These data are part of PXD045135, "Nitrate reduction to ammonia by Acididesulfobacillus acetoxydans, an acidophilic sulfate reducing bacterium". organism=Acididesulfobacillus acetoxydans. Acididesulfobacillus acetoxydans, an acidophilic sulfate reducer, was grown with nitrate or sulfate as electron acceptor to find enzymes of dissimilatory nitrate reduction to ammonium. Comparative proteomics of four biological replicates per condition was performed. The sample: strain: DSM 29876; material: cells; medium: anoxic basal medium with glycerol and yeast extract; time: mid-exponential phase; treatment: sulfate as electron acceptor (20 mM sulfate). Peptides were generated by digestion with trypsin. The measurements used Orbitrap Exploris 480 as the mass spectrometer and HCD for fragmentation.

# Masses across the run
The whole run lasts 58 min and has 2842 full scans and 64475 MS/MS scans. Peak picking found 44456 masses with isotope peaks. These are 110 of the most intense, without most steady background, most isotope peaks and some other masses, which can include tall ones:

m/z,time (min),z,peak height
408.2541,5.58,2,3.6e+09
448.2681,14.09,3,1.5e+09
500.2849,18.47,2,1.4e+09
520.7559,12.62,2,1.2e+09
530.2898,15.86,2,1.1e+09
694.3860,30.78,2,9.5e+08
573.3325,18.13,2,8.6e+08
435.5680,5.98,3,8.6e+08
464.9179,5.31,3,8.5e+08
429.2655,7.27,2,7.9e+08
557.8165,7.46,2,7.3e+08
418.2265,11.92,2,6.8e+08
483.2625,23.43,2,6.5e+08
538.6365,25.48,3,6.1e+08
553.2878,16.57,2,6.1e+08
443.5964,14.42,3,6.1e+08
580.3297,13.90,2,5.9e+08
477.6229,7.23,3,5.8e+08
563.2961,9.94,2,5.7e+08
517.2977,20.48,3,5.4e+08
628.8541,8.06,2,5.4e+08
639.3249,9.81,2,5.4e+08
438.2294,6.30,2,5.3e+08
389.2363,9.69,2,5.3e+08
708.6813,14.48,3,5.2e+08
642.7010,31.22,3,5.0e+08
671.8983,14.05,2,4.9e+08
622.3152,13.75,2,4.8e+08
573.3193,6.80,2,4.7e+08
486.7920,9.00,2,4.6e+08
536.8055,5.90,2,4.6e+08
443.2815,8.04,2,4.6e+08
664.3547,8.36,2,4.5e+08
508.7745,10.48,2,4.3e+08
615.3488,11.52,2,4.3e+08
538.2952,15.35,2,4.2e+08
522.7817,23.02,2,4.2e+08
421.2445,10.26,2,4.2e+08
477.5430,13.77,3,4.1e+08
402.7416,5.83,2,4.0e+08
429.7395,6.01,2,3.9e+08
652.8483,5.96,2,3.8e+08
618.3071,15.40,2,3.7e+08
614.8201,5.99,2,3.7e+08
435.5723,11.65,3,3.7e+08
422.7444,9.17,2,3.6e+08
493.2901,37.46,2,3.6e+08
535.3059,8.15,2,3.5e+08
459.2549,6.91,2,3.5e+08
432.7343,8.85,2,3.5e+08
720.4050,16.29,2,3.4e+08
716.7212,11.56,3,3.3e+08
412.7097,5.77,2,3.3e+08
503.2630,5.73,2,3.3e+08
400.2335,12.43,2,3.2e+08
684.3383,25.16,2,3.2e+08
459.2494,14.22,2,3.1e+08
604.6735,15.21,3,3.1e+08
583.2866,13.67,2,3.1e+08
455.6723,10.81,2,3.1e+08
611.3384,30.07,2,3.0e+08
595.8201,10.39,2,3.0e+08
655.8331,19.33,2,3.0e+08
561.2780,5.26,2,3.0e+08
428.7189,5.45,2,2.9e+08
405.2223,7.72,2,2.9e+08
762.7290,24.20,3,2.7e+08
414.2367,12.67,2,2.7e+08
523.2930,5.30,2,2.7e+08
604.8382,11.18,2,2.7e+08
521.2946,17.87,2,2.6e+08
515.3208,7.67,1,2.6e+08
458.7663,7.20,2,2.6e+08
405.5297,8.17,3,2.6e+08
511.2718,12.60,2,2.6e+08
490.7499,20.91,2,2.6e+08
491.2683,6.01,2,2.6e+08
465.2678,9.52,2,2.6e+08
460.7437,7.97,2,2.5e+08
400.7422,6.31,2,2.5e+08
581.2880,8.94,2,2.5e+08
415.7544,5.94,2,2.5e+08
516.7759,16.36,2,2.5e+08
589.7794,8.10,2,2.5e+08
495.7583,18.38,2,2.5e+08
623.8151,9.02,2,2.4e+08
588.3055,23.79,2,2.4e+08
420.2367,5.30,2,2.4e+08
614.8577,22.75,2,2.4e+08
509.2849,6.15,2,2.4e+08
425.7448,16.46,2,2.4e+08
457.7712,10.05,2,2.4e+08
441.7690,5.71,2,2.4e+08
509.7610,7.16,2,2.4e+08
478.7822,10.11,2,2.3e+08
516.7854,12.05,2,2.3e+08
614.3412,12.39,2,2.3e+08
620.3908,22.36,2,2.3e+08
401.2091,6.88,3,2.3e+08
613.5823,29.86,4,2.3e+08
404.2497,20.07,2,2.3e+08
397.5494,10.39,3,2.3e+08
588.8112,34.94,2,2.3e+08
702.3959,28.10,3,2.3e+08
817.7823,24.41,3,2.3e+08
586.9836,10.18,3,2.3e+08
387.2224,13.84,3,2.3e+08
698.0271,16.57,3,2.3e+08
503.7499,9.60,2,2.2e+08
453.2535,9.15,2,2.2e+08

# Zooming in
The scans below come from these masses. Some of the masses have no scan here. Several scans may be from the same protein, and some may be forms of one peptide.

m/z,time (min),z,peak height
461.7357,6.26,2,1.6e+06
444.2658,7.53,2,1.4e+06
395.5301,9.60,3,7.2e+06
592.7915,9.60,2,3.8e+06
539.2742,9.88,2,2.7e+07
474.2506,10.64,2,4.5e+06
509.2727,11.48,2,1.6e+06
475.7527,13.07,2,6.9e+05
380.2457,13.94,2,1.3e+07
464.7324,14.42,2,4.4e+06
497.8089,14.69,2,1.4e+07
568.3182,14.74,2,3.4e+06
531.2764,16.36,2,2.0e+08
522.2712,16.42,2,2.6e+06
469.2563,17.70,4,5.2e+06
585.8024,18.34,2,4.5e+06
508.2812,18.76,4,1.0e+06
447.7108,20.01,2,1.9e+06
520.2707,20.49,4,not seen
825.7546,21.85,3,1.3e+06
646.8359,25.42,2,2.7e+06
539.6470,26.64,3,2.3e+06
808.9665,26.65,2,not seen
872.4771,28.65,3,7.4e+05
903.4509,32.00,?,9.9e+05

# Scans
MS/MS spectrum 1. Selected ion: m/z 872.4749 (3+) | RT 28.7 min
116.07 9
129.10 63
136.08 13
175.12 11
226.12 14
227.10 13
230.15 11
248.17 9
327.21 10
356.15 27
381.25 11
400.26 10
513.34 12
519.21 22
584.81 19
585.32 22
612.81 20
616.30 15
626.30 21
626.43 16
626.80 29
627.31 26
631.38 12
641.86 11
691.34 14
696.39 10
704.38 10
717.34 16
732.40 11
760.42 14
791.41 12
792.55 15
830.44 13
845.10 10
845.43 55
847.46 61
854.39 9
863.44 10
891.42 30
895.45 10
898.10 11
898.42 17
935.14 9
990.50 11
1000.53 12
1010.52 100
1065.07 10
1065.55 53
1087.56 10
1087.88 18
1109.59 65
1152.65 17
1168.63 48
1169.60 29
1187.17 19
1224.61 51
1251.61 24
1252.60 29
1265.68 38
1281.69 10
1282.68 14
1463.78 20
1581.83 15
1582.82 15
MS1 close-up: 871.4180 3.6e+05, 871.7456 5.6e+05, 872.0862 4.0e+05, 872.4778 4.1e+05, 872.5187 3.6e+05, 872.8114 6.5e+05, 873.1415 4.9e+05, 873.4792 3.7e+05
Ions assigned: {"y1": 175.12, "y5": 631.38, "y6": 760.42, "y7": 847.46, "y8": 1010.52, "y9": 1109.59, "y11": 1265.68, "y13": 1463.78, "y13^2+": 732.40, "b2": 230.15, "b4": 400.26, "b5": 513.34, "b6": 626.43, "b11": 1152.65, "b14^2+": 704.38, "y7-17": 830.44, "b5-18^2+": 248.17, "Imm-Y": 136.08}
Peptide candidates:
1) TKAVLINSPNNPTGVVYSEETILR, 0.99
From: Aminotransferase (DEACI_0575, A0A8S0WNT7)

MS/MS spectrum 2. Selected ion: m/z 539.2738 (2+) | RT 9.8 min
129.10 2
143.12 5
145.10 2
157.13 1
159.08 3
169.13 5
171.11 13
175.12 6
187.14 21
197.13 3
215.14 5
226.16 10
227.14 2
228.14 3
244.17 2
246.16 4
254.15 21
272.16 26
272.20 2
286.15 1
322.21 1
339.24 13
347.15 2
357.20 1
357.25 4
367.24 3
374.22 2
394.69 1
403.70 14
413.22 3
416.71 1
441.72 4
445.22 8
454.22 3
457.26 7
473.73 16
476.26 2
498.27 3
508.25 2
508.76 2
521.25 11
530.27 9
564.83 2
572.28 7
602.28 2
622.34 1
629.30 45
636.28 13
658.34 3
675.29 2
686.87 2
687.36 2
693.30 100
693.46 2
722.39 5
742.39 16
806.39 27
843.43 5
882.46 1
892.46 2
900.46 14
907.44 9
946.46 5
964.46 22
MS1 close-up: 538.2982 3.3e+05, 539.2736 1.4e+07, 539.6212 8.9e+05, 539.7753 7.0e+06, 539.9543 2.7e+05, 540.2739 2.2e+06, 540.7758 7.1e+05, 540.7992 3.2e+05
Ions assigned: {"y1": 175.12, "y2": 246.16, "y3": 374.22, "y4": 521.25, "y5": 636.28, "y6": 693.30, "y6^2+": 347.15, "y7": 806.39, "y7^2+": 403.70, "y8": 907.44, "y8^2+": 454.22, "y9": 964.46, "b2": 171.11, "b3": 272.16, "y4-64": 457.26, "y5-64": 572.28, "y6-64": 629.30, "y6-18": 675.29, "y7-64": 742.39, "y7-18^2+": 394.69, "y8-64": 843.43, "y8-18^2+": 445.22, "y9-64": 900.46, "y9-18^2+": 473.73, "b3-18": 254.15, "b4-18": 367.24, "a2": 143.12, "a3": 244.17, "precursor-18^2+": 530.27, "int(GT)": 159.08, "int(TL-28)": 187.14, "int(TL-18)": 197.13, "int(TL)": 215.14}
Peptide candidates:
1) LGTLGDM[Oxidation]QAR, 0.99
From: FAD-dependent pyridine nucleotide-disulfide oxidoreductase (DEACI_0789, A0A8S0WHM5)

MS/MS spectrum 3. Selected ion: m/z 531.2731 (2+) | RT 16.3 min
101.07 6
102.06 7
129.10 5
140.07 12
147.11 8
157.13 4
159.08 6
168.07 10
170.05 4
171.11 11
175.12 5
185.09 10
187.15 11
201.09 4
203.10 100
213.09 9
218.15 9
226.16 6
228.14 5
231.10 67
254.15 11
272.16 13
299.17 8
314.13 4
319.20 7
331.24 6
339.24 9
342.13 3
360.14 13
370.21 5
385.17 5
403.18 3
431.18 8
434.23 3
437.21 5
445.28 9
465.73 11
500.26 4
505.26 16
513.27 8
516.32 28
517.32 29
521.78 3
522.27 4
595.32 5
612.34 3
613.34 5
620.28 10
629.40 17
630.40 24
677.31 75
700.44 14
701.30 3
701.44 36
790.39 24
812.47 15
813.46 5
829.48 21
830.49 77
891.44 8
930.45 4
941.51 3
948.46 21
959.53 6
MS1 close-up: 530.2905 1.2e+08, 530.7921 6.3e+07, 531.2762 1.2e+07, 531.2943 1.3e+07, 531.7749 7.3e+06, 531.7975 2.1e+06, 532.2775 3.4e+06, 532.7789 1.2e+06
Compared with scan 2, the neutral mass is about 16.00 Da lighter. The peaks in common include scan 2's b2, b3 and y1. Shifted by that mass: that scan's y4 to 505.26, y5 to 620.28, y6 to 677.31, y7 to 790.39, y8 to 891.44.
Ions assigned: {"y1": 175.12, "y4": 505.26, "y5": 620.28, "y6": 677.31, "y7": 790.39, "y8": 891.44, "y9": 948.46, "b2": 171.11, "b3": 272.16, "y8-18^2+": 437.21, "y9-18": 930.45, "y9-18^2+": 465.73, "b3-18": 254.15, "precursor-18^2+": 522.27, "Imm-Q": 101.07}
Peptide candidates:
1) LGTLGDMQAR, 0.90
From: FAD-dependent pyridine nucleotide-disulfide oxidoreductase (DEACI_0789, A0A8S0WHM5)
Probable co-eluting peptide: TEEAIANLAK/2 at m/z 530.29, with y1 147.11, y2 218.15, b2 231.10, y3 331.24, b3 360.14, b4 431.18, y4 445.28, y5 516.32, y6 629.40, y7 700.44, y8 829.48

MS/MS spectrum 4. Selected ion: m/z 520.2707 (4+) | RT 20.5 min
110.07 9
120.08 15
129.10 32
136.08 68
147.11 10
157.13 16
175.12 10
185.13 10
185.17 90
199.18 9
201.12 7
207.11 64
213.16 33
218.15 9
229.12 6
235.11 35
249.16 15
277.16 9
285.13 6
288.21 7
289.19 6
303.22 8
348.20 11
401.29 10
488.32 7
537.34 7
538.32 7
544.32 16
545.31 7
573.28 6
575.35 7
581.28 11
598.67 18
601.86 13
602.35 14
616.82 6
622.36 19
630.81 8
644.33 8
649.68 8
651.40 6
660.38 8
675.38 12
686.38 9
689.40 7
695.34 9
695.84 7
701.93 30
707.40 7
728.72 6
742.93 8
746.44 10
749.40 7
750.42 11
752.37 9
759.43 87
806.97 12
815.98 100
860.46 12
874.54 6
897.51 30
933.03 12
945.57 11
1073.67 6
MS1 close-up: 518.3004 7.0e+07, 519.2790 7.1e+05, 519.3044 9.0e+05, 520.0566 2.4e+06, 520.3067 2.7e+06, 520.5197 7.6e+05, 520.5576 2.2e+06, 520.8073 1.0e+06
Ions assigned: {"y1": 175.12, "y2": 288.21, "y3": 401.29, "y4": 488.32, "y5": 575.35, "y6": 689.40, "y16^3+": 649.68, "b9^2+": 581.28, "b10^2+": 630.81, "b11^2+": 695.34, "b12^2+": 752.37}
Peptide candidates:
1) MISREMREQVENSSLIR, 0.90
From: Aminotransferase (DEACI_0575, A0A8S0WNT7)
Probable co-eluting peptide: VLAYLDTVEKAKSKEIAAK/4 at m/z 520.05, with y1 147.11, b2 213.16, y2 218.15, y3 289.19, b6 675.38, y7 746.44, y8 874.54, y9 945.57

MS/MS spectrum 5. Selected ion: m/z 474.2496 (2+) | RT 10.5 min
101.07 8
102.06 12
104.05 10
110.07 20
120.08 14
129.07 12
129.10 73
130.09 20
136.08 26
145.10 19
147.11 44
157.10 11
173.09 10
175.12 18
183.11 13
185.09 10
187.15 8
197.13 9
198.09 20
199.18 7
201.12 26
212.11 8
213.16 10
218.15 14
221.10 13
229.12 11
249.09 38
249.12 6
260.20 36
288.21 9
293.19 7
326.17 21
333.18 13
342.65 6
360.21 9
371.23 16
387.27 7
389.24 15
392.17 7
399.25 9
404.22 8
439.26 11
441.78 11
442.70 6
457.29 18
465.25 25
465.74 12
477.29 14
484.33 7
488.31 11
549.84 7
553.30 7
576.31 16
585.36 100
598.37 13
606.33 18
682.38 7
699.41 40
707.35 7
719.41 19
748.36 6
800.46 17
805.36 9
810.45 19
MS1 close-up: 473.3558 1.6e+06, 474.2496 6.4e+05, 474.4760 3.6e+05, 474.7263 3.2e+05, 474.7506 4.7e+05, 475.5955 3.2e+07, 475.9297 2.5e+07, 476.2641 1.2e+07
Ions assigned: {"y1": 147.11, "y2": 260.20, "y3": 389.24, "y4": 488.31, "y5": 585.36, "y5^2+": 293.19, "y6": 699.41, "y7": 800.46, "b2": 249.09, "y1-18": 129.10, "y1-17": 130.09, "y3-18": 371.23, "y6-17": 682.38, "b2-64": 185.09, "a2": 221.10, "precursor-18^2+": 465.25, "precursor-17^2+": 465.74, "int(PVEL)": 439.26, "Imm-E": 102.06, "Imm-M": 104.05}
Peptide candidates:
1) M[Oxidation]TNPVELK, 0.99
From: Glycine cleavage system H protein (gcvH, A0A8S0VYB5)

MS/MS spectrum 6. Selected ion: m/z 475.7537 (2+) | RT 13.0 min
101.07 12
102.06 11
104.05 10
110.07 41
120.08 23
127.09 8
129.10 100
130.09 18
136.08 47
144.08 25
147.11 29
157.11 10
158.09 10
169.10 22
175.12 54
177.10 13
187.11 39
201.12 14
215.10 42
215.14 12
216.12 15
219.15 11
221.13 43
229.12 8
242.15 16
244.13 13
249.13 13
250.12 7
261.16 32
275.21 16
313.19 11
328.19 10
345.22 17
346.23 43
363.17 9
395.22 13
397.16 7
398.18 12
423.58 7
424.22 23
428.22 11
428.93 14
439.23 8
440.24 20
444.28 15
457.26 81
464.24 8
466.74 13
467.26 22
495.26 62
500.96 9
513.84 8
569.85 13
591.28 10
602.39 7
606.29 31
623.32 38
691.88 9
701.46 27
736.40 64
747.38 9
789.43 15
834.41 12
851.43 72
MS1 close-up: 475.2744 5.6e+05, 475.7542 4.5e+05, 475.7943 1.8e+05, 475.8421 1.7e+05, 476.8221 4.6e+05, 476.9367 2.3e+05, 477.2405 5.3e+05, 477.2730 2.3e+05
Ions assigned: {"y1": 147.11, "y2": 261.16, "y3": 424.22, "y4": 495.26, "y5": 623.32, "y6": 736.40, "y7": 851.43, "b2": 215.10, "b3": 328.19, "y1-18": 129.10, "y1-17": 130.09, "y2-17": 244.13, "y5-17": 606.29, "y7-17": 834.41, "b4-17": 439.23, "a2": 187.11, "int(LQA)": 313.19, "int(QAY)": 363.17, "int(DLQA)": 428.22, "Imm-Q": 101.07, "Imm-Y": 136.08}
Peptide candidates:
1) VDLQAYNK, 0.99
From: Aminotransferase (DEACI_0575, A0A8S0WNT7)

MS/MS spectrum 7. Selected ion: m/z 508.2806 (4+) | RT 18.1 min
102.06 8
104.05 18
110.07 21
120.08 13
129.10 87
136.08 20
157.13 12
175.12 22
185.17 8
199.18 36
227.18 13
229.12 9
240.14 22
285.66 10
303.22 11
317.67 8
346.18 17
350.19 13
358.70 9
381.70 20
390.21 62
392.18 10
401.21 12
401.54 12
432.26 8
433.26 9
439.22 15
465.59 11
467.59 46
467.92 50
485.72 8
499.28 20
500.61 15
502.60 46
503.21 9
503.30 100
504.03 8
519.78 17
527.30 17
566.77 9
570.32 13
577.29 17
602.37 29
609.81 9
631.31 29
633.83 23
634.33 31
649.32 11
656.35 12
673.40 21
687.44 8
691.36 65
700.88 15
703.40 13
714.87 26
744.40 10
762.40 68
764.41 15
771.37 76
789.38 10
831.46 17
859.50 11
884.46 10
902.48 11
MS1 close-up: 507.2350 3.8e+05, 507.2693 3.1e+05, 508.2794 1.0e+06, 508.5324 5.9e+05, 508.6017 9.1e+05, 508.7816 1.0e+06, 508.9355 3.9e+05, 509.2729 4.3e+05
Ions assigned: {"y1": 175.12, "y4": 390.21, "y5": 503.30, "y6": 602.37, "b3": 433.26, "b4": 570.32, "b4^2+": 285.66, "b5^2+": 350.19, "b11^2+": 609.81, "b12^3+": 439.22, "b13^2+": 714.87, "b14^2+": 764.41, "b12-18^2+": 649.32, "precursor-17^4+": 504.03, "Imm-E": 102.06, "Imm-H": 110.07, "Imm-Y": 136.08}
Peptide candidates:
1) RYLHEGGYKGGPIVIGSAR, 0.99
From: FAD-dependent pyridine nucleotide-disulfide oxidoreductase (DEACI_0789, A0A8S0WHM5)

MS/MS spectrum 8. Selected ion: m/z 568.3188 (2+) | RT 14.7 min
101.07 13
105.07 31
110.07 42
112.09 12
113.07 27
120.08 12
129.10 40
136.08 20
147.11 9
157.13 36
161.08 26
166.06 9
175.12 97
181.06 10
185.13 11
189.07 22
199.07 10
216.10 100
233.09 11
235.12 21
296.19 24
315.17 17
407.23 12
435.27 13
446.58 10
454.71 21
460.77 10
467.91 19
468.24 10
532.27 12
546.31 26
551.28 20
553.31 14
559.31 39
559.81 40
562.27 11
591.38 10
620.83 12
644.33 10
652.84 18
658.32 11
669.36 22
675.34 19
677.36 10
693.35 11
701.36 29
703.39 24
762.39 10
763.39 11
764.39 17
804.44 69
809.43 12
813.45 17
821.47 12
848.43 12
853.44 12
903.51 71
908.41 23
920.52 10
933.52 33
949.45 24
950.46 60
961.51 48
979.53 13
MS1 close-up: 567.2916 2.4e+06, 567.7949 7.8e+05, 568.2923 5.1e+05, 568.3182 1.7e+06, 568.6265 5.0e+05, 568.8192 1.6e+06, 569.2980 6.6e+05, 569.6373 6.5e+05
Ions assigned: {"y1": 175.12, "y3": 435.27, "y4": 591.38, "y4^2+": 296.19, "y6": 821.47, "y7^2+": 460.77, "b2": 216.10, "b3": 315.17, "b6": 701.36, "b7": 848.43, "b8": 961.51, "y5-17": 703.39, "y6-17": 804.44, "y7-17": 903.51, "b2-17": 199.07, "a8": 933.52, "precursor-18^2+": 559.31, "precursor-17^2+": 559.81, "int(ERFL)": 546.31, "Imm-Q": 101.07, "Imm-R-17": 112.09, "Imm-F": 120.08}
Peptide candidates:
1) SQVTERFLR, 0.99
From: Peptidase T (pepT, A0A8S0WWP2)

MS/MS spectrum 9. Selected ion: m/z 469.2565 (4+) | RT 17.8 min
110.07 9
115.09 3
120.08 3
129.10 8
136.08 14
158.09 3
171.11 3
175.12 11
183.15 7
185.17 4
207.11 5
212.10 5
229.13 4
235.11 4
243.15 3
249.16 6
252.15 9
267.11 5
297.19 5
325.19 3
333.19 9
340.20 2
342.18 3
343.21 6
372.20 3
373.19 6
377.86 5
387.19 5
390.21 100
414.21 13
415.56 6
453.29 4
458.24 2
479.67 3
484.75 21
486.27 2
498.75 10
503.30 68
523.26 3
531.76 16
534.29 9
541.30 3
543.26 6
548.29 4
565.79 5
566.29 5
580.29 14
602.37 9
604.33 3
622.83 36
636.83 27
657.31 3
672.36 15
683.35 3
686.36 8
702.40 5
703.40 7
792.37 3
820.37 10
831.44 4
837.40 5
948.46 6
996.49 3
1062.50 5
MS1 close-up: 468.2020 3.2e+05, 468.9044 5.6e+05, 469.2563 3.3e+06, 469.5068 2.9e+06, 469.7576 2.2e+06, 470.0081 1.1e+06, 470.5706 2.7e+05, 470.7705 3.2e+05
Against scan 7, the neutral mass is about 156.10 Da lighter. Recurring here: that scan's y1, y4, y5 and y6. Shifted by that mass, divided by the ion's charge: scan 7's b4 to 414.21 (b3 here), b11^2+ to 531.76 (b10^2+ here), b12^3+ to 387.19 (b11^3+ here), b13^2+ to 636.83 (b12^2+ here), b14^2+ to 686.36 (b13^2+ here).
Ions assigned: {"y1": 175.12, "y3": 333.19, "y4": 390.21, "y5": 503.30, "y5^2+": 252.15, "y6": 602.37, "b3": 414.21, "b4": 543.26, "b6": 657.31, "b7": 820.37, "b8": 948.46, "b10": 1062.50, "b10^2+": 531.76, "b11^2+": 580.29, "b11^3+": 387.19, "b12^2+": 636.83, "b13^2+": 686.36, "y1-17": 158.09, "y2-17": 229.13, "y4-18": 372.20, "y4-17": 373.19, "y5-17": 486.27, "y5-18^2+": 243.15, "a2": 249.16, "int(IG)": 171.11, "int(GGP)": 212.10, "int(HE)": 267.11, "int(GGPI)": 325.19, "int(KGGP)": 340.20, "Imm-H": 110.07, "Imm-Y": 136.08}
Peptide candidates:
1) YLHEGGYKGGPIVIGSAR, 0.99
From: FAD-dependent pyridine nucleotide-disulfide oxidoreductase (DEACI_0789, A0A8S0WHM5)

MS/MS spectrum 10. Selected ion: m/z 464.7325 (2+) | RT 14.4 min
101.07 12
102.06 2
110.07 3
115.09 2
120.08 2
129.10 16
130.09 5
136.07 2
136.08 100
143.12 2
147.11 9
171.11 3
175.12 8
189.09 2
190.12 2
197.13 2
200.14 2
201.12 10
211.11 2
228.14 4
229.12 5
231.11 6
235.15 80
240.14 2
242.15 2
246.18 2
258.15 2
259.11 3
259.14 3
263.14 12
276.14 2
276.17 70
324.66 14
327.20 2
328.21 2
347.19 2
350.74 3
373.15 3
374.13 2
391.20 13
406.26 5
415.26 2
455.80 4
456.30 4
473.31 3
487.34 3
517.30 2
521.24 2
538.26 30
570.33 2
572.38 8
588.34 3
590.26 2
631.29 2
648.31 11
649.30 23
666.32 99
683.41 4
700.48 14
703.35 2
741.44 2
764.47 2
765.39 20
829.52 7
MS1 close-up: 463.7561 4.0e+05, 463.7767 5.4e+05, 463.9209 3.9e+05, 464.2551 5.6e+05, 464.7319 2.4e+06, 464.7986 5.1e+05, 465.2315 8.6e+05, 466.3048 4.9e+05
Ions assigned: {"y1": 175.12, "y2": 276.17, "y5": 666.32, "y6": 765.39, "b2": 263.14, "b3": 391.20, "b4": 538.26, "y2-17": 259.14, "y5-18": 648.31, "y5-17": 649.30, "y5-18^2+": 324.66, "a2": 235.15, "int(VQ-28)": 200.14, "int(VQ)": 228.14, "Imm-Q": 101.07, "Imm-F": 120.08, "Imm-Y": 136.08}
Peptide candidates:
1) YVQFDTR, 0.99
From: Peptidase T (pepT, A0A8S0WWP2)
Probable co-eluting peptide: M[Oxidation]NKAELVAAVAEK/3 at m/z 463.92, with y1 147.11, y3 347.19, y6 588.34, b5 590.26, b6 703.35

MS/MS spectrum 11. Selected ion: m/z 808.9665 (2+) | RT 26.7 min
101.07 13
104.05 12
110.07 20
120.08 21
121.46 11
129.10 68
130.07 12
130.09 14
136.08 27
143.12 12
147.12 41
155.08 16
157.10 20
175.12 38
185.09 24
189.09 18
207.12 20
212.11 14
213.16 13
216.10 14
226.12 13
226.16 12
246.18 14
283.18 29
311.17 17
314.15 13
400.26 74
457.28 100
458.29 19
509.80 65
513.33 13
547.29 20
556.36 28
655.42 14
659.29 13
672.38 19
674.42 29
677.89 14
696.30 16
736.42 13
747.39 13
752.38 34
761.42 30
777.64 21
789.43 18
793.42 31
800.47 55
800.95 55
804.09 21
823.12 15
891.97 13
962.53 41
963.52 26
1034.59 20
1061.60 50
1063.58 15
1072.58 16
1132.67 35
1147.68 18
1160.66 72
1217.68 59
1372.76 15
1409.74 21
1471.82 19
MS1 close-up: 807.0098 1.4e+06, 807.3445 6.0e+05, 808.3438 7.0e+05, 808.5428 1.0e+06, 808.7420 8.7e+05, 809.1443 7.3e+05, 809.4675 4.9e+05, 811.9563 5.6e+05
Ions assigned: {"y1": 147.12, "y2": 246.18, "y4": 400.26, "y5": 457.28, "y6": 556.36, "y7": 655.42, "b6": 752.38, "b8": 962.53, "b9": 1061.60, "b10": 1160.66, "b11": 1217.68, "y1-18": 129.10, "y1-17": 130.09, "y12-18": 1132.67, "int(GPG)": 212.11, "int(VGPG)": 311.17, "Imm-F": 120.08, "Imm-Y": 136.08}
Peptide candidates:
1) RYFGVEPLVVGPGVK, 0.90
From: Type III pantothenate kinase (coaX, A0A8S0WLA8)

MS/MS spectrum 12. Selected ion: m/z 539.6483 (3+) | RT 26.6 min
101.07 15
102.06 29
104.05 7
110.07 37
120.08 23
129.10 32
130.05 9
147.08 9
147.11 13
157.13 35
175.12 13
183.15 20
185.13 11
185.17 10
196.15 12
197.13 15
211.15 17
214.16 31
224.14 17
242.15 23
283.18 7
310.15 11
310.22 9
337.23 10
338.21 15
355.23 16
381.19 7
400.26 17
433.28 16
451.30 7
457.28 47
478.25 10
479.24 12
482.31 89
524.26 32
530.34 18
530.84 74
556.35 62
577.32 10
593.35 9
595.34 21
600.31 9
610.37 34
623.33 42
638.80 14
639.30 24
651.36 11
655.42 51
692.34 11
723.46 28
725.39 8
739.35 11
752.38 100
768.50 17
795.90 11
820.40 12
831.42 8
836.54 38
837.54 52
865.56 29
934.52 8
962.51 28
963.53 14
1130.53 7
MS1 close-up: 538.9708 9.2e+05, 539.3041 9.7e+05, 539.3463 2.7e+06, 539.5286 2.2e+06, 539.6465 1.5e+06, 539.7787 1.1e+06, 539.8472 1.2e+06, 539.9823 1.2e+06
Same neutral mass as scan 11, at another charge and at about the same time. Shared peaks include scan 11's b6, b8, y1, y4, y5, y6 and y7.
Ions assigned: {"y1": 147.11, "y4": 400.26, "y5": 457.28, "y6": 556.35, "y7": 655.42, "y8": 768.50, "y9": 865.56, "y9^2+": 433.28, "b4": 524.26, "b5": 623.33, "b6": 752.38, "b8": 962.51, "y1-18": 129.10, "b7-18": 831.42, "a5": 595.34, "a8": 934.52, "int(PLV)": 310.22, "Imm-E": 102.06, "Imm-F": 120.08}
Peptide candidates:
1) RYFGVEPLVVGPGVK, 0.99
From: Type III pantothenate kinase (coaX, A0A8S0WLA8)
Probable co-eluting peptide: QLLLQPPLR/2 at m/z 539.35, with y1 175.12, b2 242.15, b3 355.23, y4 482.31, y5 610.37, y6 723.46, y7 836.54

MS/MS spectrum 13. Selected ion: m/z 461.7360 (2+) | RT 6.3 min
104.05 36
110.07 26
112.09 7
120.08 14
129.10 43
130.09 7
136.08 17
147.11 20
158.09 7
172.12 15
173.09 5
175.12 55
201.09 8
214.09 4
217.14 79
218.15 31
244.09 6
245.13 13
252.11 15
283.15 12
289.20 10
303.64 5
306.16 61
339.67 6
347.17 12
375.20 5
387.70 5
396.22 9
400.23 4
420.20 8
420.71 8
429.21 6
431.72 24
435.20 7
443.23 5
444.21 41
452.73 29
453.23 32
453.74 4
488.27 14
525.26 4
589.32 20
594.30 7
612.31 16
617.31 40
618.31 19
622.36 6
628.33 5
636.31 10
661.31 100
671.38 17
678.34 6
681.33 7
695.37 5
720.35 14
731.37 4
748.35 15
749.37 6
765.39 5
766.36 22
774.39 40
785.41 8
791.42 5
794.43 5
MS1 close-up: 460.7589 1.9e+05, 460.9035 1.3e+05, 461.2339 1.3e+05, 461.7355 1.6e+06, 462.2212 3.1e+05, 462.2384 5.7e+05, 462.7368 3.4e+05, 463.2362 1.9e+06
Ions assigned: {"y1": 175.12, "y2": 306.16, "y3": 435.20, "y5": 678.34, "y5^2+": 339.67, "y6": 791.42, "y6^2+": 396.22, "b2": 245.13, "b4": 488.27, "b5": 617.31, "b6": 748.35, "y1-17": 158.09, "y5-17": 661.31, "y6-17": 774.39, "y6-17^2+": 387.70, "a2": 217.14, "a5": 589.32, "a6": 720.35, "precursor-18^2+": 452.73, "precursor-17^2+": 453.23, "Imm-M": 104.05, "Imm-R-17": 112.09}
Peptide candidates:
1) MISREMR, 0.95
From: Aminotransferase (DEACI_0575, A0A8S0WNT7)

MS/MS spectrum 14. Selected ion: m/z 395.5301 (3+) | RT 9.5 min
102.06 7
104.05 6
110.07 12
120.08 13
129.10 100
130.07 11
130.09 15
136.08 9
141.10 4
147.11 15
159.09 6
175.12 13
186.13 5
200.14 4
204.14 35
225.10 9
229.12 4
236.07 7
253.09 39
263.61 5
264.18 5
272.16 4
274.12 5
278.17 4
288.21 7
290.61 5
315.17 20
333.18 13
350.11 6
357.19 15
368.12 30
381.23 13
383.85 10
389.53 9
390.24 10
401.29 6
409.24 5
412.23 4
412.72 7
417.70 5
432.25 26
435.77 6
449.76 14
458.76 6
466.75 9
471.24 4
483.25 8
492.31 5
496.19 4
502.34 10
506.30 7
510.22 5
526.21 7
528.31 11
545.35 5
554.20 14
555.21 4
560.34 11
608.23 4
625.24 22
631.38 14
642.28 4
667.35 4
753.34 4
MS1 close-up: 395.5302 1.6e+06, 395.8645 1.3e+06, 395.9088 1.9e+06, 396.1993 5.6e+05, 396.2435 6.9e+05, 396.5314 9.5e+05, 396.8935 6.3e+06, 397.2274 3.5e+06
Ions assigned: {"y1": 147.11, "y2": 204.14, "y3": 333.18, "y4": 432.25, "y5": 560.34, "y6": 631.38, "y7^2+": 409.24, "y8^2+": 466.75, "y9^3+": 357.19, "b2": 253.09, "b3": 368.12, "b4": 554.20, "b5": 625.24, "b6": 753.34, "y1-18": 129.10, "y1-17": 130.09, "y2-18": 186.13, "y3-18": 315.17, "y5-17^2+": 272.16, "b3-18": 350.11, "b7-18^2+": 417.70, "a2": 225.10, "a4": 526.21, "precursor-18^3+": 389.53, "int(AK)": 200.14, "int(VE)": 229.12, "Imm-E": 102.06, "Imm-H": 110.07, "Imm-W": 159.09}
Peptide candidates:
1) DHDWAKVEGK, 0.99
From: Glycine cleavage system H protein (gcvH, A0A8S0VYB5)

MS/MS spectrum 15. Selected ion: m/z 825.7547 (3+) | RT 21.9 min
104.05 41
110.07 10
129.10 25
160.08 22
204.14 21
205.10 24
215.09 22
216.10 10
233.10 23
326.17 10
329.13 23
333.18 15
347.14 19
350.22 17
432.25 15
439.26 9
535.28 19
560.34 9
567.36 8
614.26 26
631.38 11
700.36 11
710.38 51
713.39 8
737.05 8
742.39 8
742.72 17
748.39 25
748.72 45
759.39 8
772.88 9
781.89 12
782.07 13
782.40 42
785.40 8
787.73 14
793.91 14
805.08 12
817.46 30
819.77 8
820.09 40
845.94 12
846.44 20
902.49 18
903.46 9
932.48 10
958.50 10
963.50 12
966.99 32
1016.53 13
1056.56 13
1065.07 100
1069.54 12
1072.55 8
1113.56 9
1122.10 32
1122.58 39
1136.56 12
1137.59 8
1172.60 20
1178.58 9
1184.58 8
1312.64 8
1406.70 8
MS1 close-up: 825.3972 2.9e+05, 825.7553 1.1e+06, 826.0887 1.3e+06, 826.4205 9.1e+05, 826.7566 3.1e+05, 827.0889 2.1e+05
Relative to scan 14, the neutral mass is about 1290.67 Da heavier. Recurring here: scan 14's y2, y3, y4, y5 and y6.
Ions assigned: {"y2": 204.14, "y3": 333.18, "y4": 432.25, "y5": 560.34, "y6": 631.38, "y7": 817.46, "y8": 932.48, "y9": 1069.54, "y9^2+": 535.28, "y10": 1184.58, "y11": 1312.64, "y12^2+": 700.36, "y13^2+": 781.89, "y14^2+": 845.94, "y15^2+": 902.49, "y16^2+": 966.99, "y17^2+": 1016.53, "y18^2+": 1065.07, "y18^3+": 710.38, "y19^2+": 1122.10, "y19^3+": 748.39, "y20^2+": 1172.60, "y20^3+": 782.07, "b2": 233.10, "b3": 347.14, "b7": 785.40, "b12": 1406.70, "b19^2+": 1136.56, "y1-18": 129.10, "y13-18^2+": 772.88, "y16-17^2+": 958.50, "y18-17^2+": 1056.56, "y19-17^2+": 1113.56, "b2-18": 215.09, "b3-18": 329.13, "a2": 205.10, "precursor-17^3+": 820.09, "int(TN)": 216.10, "int(PVE)": 326.17, "int(PVEL)": 439.26, "int(PVELK)": 567.36, "Imm-M": 104.05, "Imm-H": 110.07, "y19^3+ 13C": 748.72, "y14^2+ 13C": 846.44}
Peptide candidates:
1) MTNPVELKYSKDHDWAKVEGK, 0.99
From: Glycine cleavage system H protein (gcvH, A0A8S0VYB5)

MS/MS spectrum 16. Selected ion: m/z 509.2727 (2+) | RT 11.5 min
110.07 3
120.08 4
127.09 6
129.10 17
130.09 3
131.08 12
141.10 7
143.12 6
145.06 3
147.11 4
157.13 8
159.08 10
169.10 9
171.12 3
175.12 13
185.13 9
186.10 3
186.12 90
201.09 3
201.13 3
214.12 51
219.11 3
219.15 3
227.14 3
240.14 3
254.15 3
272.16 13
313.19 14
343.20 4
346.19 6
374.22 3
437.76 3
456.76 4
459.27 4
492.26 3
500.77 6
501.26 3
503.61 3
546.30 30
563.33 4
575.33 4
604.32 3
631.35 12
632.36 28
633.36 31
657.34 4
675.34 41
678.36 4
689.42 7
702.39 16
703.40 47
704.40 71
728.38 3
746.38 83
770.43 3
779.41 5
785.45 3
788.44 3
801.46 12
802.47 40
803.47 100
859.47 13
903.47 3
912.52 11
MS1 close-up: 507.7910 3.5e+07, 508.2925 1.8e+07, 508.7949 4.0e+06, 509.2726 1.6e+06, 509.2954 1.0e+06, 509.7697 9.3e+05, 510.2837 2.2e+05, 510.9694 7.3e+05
Ions assigned: {"y1": 175.12, "y3": 346.19, "y4": 459.27, "y5": 546.30, "y6": 675.34, "y7": 746.38, "y8": 859.47, "b2": 159.08, "b3": 272.16, "b4": 343.20, "b3-18": 254.15, "a2": 131.08}
Peptide candidates:
1) SAIAESINGR, 0.99
From: Aminotransferase (DEACI_0575, A0A8S0WNT7)
Probable co-eluting peptide: NVVAGSLAQR/2 at m/z 507.79, with b2 214.12, b3 313.19, y3 374.22, y6 631.35, y7 702.39, y8 801.46

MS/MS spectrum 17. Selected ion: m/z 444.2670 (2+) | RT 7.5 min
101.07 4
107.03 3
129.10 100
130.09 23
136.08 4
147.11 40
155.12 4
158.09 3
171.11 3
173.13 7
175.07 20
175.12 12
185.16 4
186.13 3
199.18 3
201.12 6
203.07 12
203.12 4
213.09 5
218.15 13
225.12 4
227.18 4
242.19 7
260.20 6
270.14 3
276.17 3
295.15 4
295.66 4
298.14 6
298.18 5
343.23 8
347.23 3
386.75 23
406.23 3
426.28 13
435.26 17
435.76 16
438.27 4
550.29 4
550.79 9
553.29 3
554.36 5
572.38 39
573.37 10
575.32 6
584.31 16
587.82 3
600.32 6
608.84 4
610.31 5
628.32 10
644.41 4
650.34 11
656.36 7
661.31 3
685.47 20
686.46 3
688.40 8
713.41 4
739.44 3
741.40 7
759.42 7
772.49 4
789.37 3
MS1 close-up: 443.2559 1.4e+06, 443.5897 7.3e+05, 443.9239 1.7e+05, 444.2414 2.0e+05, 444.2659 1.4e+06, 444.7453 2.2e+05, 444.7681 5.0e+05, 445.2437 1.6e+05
Ions assigned: {"y1": 147.11, "y2": 260.20, "y3": 347.23, "y5": 572.38, "y6": 685.47, "y6^2+": 343.23, "y7": 772.49, "y7^2+": 386.75, "b2": 203.07, "b6": 628.32, "b7": 741.40, "y1-18": 129.10, "y1-17": 130.09, "y2-18": 242.19, "y4-18": 426.28, "y5-18": 554.36, "b3-18": 298.14, "b6-18": 610.31, "a2": 175.07, "precursor-18^2+": 435.26, "precursor-17^2+": 435.76, "int(SL-28)": 173.13, "int(SL)": 201.12, "int(PSL)": 298.18}
Peptide candidates:
1) DSLKPSLK, 0.65
2) DSIKPSLK, 0.30
Leucine and isoleucine cannot be told apart here.
From: Cell wall binding repeat 2 (DEACI_2069, A0A8S0WA60)

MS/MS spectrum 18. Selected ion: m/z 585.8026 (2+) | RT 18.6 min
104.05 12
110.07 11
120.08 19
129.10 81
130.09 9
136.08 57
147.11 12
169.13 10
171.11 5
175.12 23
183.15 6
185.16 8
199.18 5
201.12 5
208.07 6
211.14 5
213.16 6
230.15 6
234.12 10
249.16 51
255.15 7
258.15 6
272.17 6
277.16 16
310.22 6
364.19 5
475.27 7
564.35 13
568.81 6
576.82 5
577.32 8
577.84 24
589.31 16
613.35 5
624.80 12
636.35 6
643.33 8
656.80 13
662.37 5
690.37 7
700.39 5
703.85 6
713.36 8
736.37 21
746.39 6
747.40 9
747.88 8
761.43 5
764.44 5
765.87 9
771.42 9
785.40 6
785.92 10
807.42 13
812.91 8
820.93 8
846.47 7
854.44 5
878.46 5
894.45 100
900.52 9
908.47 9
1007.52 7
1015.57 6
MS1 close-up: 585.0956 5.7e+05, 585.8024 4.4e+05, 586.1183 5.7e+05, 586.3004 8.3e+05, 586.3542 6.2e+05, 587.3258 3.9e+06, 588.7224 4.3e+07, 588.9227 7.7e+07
Ions assigned: {"y1": 175.12, "y4": 475.27, "y5": 589.31, "y6": 736.37, "y7": 807.42, "y8": 894.45, "y9": 1007.52, "b2": 277.16, "b3": 364.19, "a2": 249.16, "int(LS)": 201.12, "Imm-F": 120.08, "Imm-Y": 136.08}
Peptide candidates:
1) YLSAFNAQTR, 0.99
From: CRISPR-associated protein TM1802 (DEACI_0127, A0A8S0Y048)

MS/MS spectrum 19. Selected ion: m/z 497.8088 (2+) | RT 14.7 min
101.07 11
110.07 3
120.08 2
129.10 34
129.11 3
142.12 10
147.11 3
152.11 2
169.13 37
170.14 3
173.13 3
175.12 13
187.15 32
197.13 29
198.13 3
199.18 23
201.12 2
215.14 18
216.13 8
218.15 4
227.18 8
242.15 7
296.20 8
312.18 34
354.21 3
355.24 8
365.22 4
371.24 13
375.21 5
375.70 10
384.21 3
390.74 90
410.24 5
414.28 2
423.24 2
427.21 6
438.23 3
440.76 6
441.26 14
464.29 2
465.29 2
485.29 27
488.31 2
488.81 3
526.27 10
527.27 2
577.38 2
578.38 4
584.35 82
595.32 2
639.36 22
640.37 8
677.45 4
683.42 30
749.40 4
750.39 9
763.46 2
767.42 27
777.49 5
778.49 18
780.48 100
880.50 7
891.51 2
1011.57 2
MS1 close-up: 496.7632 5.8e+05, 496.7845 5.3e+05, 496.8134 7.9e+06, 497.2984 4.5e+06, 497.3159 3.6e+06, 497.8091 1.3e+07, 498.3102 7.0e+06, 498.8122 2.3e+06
Ions assigned: {"y1": 175.12, "y3": 371.24, "y4": 485.29, "y5": 584.35, "y6": 683.42, "y7": 780.48, "y7^2+": 390.74, "y8^2+": 441.26, "b2": 215.14, "y3-17": 354.21, "y7-17": 763.46, "b2-18": 197.13, "a2": 187.15, "precursor-18^2+": 488.81, "int(PVV)": 296.20, "int(PVVN)": 410.24, "Imm-R": 129.11}
Peptide candidates:
1) ITPVVNPVR, 0.99
From: Peptidase T (pepT, A0A8S0WWP2)

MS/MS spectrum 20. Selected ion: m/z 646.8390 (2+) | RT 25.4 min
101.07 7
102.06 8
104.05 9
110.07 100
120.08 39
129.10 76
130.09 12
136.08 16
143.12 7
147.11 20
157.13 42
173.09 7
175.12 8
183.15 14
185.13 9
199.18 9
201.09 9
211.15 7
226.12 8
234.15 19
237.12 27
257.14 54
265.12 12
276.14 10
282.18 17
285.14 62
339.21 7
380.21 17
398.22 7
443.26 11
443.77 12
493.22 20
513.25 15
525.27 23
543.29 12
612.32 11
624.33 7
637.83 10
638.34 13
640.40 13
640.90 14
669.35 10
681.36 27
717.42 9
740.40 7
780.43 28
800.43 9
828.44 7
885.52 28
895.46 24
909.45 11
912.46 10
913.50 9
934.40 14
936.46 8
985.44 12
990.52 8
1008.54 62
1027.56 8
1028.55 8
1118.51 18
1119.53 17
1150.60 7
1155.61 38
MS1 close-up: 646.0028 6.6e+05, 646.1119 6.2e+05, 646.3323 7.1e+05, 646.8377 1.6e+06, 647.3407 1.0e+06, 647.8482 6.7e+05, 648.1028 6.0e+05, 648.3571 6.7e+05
Ions assigned: {"y1": 147.11, "y2": 234.15, "y5": 525.27, "y6": 624.33, "y7": 681.36, "y8": 780.43, "y9": 895.46, "y10": 1008.54, "y11": 1155.61, "b2": 285.14, "b3": 398.22, "b4": 513.25, "b5": 612.32, "b6": 669.35, "b9": 912.46, "y1-18": 129.10, "y1-17": 130.09, "y10-18": 990.52, "b3-18": 380.21, "a2": 257.14, "precursor-18^2+": 637.83, "precursor-17^2+": 638.34, "Imm-H": 110.07, "Imm-F": 120.08}
Peptide candidates:
1) HFLDVGVGSFSK, 0.99
From: Phosphoprotein phosphatase (DEACI_0541, A0A8S0XV07)

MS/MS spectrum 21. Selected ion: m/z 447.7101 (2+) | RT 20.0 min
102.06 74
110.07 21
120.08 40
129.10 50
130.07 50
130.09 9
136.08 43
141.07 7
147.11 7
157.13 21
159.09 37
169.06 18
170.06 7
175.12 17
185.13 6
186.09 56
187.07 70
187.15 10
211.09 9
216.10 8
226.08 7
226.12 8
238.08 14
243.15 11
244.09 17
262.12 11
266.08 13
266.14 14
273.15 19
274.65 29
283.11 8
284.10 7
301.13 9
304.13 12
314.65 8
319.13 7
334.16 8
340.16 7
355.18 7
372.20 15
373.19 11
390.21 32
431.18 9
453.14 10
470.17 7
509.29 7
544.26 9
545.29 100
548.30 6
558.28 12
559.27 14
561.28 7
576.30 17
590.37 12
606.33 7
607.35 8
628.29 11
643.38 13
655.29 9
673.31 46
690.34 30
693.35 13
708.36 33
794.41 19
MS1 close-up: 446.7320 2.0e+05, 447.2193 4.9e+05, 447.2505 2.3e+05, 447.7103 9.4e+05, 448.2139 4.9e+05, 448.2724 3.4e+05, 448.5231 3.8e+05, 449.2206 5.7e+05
Ions assigned: {"y3": 319.13, "b2": 243.15, "b3": 390.21, "b4": 576.30, "b5": 690.34, "y2-18": 187.07, "b2-17": 226.12, "b3-18": 372.20, "b3-17": 373.19, "b4-18": 558.28, "b4-17": 559.27, "b5-17": 673.31, "a4": 548.30, "Imm-E": 102.06, "Imm-F": 120.08, "Imm-W": 159.09}
Peptide candidates:
1) KNFWNEG, 0.95
From: Phosphoprotein phosphatase (DEACI_0541, A0A8S0XV07)

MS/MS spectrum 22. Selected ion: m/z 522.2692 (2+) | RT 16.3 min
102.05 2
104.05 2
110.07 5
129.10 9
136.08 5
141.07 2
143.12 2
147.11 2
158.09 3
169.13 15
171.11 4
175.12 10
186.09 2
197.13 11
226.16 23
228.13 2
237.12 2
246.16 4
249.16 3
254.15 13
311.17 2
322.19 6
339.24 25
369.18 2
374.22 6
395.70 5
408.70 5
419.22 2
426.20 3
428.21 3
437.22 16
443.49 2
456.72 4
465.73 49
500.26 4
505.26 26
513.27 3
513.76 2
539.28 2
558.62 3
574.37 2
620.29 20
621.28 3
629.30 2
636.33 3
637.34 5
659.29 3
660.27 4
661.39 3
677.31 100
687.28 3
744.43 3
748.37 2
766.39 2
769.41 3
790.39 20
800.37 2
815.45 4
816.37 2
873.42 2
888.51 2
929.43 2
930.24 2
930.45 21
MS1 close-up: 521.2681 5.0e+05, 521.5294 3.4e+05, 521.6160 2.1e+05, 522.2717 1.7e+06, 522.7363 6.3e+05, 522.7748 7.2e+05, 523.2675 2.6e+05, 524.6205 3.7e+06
Compared with scan 3, this peptide measures about 18.01 Da lighter. Recurring here: scan 3's b2, y1, y4, y5, y6 and y7. Moved by the same mass: scan 3's b3 to 254.15, y9 to 930.45.
Ions assigned: {"y1": 175.12, "y2": 246.16, "y3": 374.22, "y4": 505.26, "y5": 620.29, "y6": 677.31, "y7": 790.39, "y7^2+": 395.70, "y8^2+": 437.22, "y9": 930.45, "y9^2+": 465.73, "b2": 171.11, "b3": 254.15, "y1-17": 158.09, "y6-17": 660.27, "y8-18^2+": 428.21, "y9-18^2+": 456.72, "a2": 143.12, "a3": 226.16, "precursor-18^2+": 513.27, "precursor-17^2+": 513.76, "int(GT[Dehydrated])": 141.07, "int(T[Dehydrated]L-28)": 169.13, "int(T[Dehydrated]L)": 197.13, "int(GT[Dehydrated]LG)": 311.17, "int(T[Dehydrated]LGD)": 369.18, "Imm-M": 104.05}
Peptide candidates:
1) LGT[Dehydrated]LGDMQAR, 0.90
From: FAD-dependent pyridine nucleotide-disulfide oxidoreductase (DEACI_0789, A0A8S0WHM5)

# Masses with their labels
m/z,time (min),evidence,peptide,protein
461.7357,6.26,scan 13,MISREMR,Aminotransferase (A0A8S0WNT7)
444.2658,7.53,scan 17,DSLKPSLK (I or L uncertain),Cell wall binding repeat 2 (A0A8S0WA60)
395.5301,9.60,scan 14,DHDWAKVEGK,gcvH
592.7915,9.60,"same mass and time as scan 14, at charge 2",DHDWAKVEGK,gcvH
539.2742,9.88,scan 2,LGTLGDM[Oxidation]QAR,FAD-dependent pyridine nucleotide-disulfide oxidoreductase (A0A8S0WHM5)
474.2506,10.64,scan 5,M[Oxidation]TNPVELK,gcvH
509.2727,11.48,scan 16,SAIAESINGR,Aminotransferase (A0A8S0WNT7)
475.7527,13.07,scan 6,VDLQAYNK,Aminotransferase (A0A8S0WNT7)
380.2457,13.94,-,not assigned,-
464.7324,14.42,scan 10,YVQFDTR,pepT
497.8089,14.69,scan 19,ITPVVNPVR,pepT
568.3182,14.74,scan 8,SQVTERFLR,pepT
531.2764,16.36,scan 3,LGTLGDMQAR,FAD-dependent pyridine nucleotide-disulfide oxidoreductase (A0A8S0WHM5)
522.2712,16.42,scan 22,LGT[Dehydrated]LGDMQAR,FAD-dependent pyridine nucleotide-disulfide oxidoreductase (A0A8S0WHM5)
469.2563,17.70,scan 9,YLHEGGYKGGPIVIGSAR,FAD-dependent pyridine nucleotide-disulfide oxidoreductase (A0A8S0WHM5)
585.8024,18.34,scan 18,YLSAFNAQTR,CRISPR-associated protein TM1802 (A0A8S0Y048)
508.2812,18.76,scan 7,RYLHEGGYKGGPIVIGSAR,FAD-dependent pyridine nucleotide-disulfide oxidoreductase (A0A8S0WHM5)
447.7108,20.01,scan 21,KNFWNEG,Phosphoprotein phosphatase (A0A8S0XV07)
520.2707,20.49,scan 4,MISREMREQVENSSLIR,Aminotransferase (A0A8S0WNT7)
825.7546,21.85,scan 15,MTNPVELKYSKDHDWAKVEGK,gcvH
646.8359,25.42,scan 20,HFLDVGVGSFSK,Phosphoprotein phosphatase (A0A8S0XV07)
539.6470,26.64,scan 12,RYFGVEPLVVGPGVK,coaX
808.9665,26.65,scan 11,RYFGVEPLVVGPGVK,coaX
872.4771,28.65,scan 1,TKAVLINSPNNPTGVVYSEETILR,Aminotransferase (A0A8S0WNT7)
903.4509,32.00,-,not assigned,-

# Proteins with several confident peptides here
- Scans 1, 4, 6, 13 and 16: 5 peptides of Aminotransferase (DEACI_0575, A0A8S0WNT7). These scans cover residues 1-17, 81-90, 170-193 and 301-308 of its 394 residues.
- Scans 2, 3, 7, 9 and 22: 3 peptides of FAD-dependent pyridine nucleotide-disulfide oxidoreductase (DEACI_0789, A0A8S0WHM5). These scans cover residues 148-166 and 323-332 of its 425 residues.
- Scans 5, 14 and 15: 3 peptides of Glycine cleavage system H protein (gcvH, A0A8S0VYB5). These scans cover residues 1-21 of its 129 residues.
- Scans 8, 10 and 19: 3 peptides of Peptidase T (pepT, A0A8S0WWP2). These scans cover residues 2-17 and 346-354 of its 409 residues.
- Scans 20 and 21: 2 peptides of Phosphoprotein phosphatase (DEACI_0541, A0A8S0XV07). These scans cover residues 480-491 and 690-696 of its 696 residues.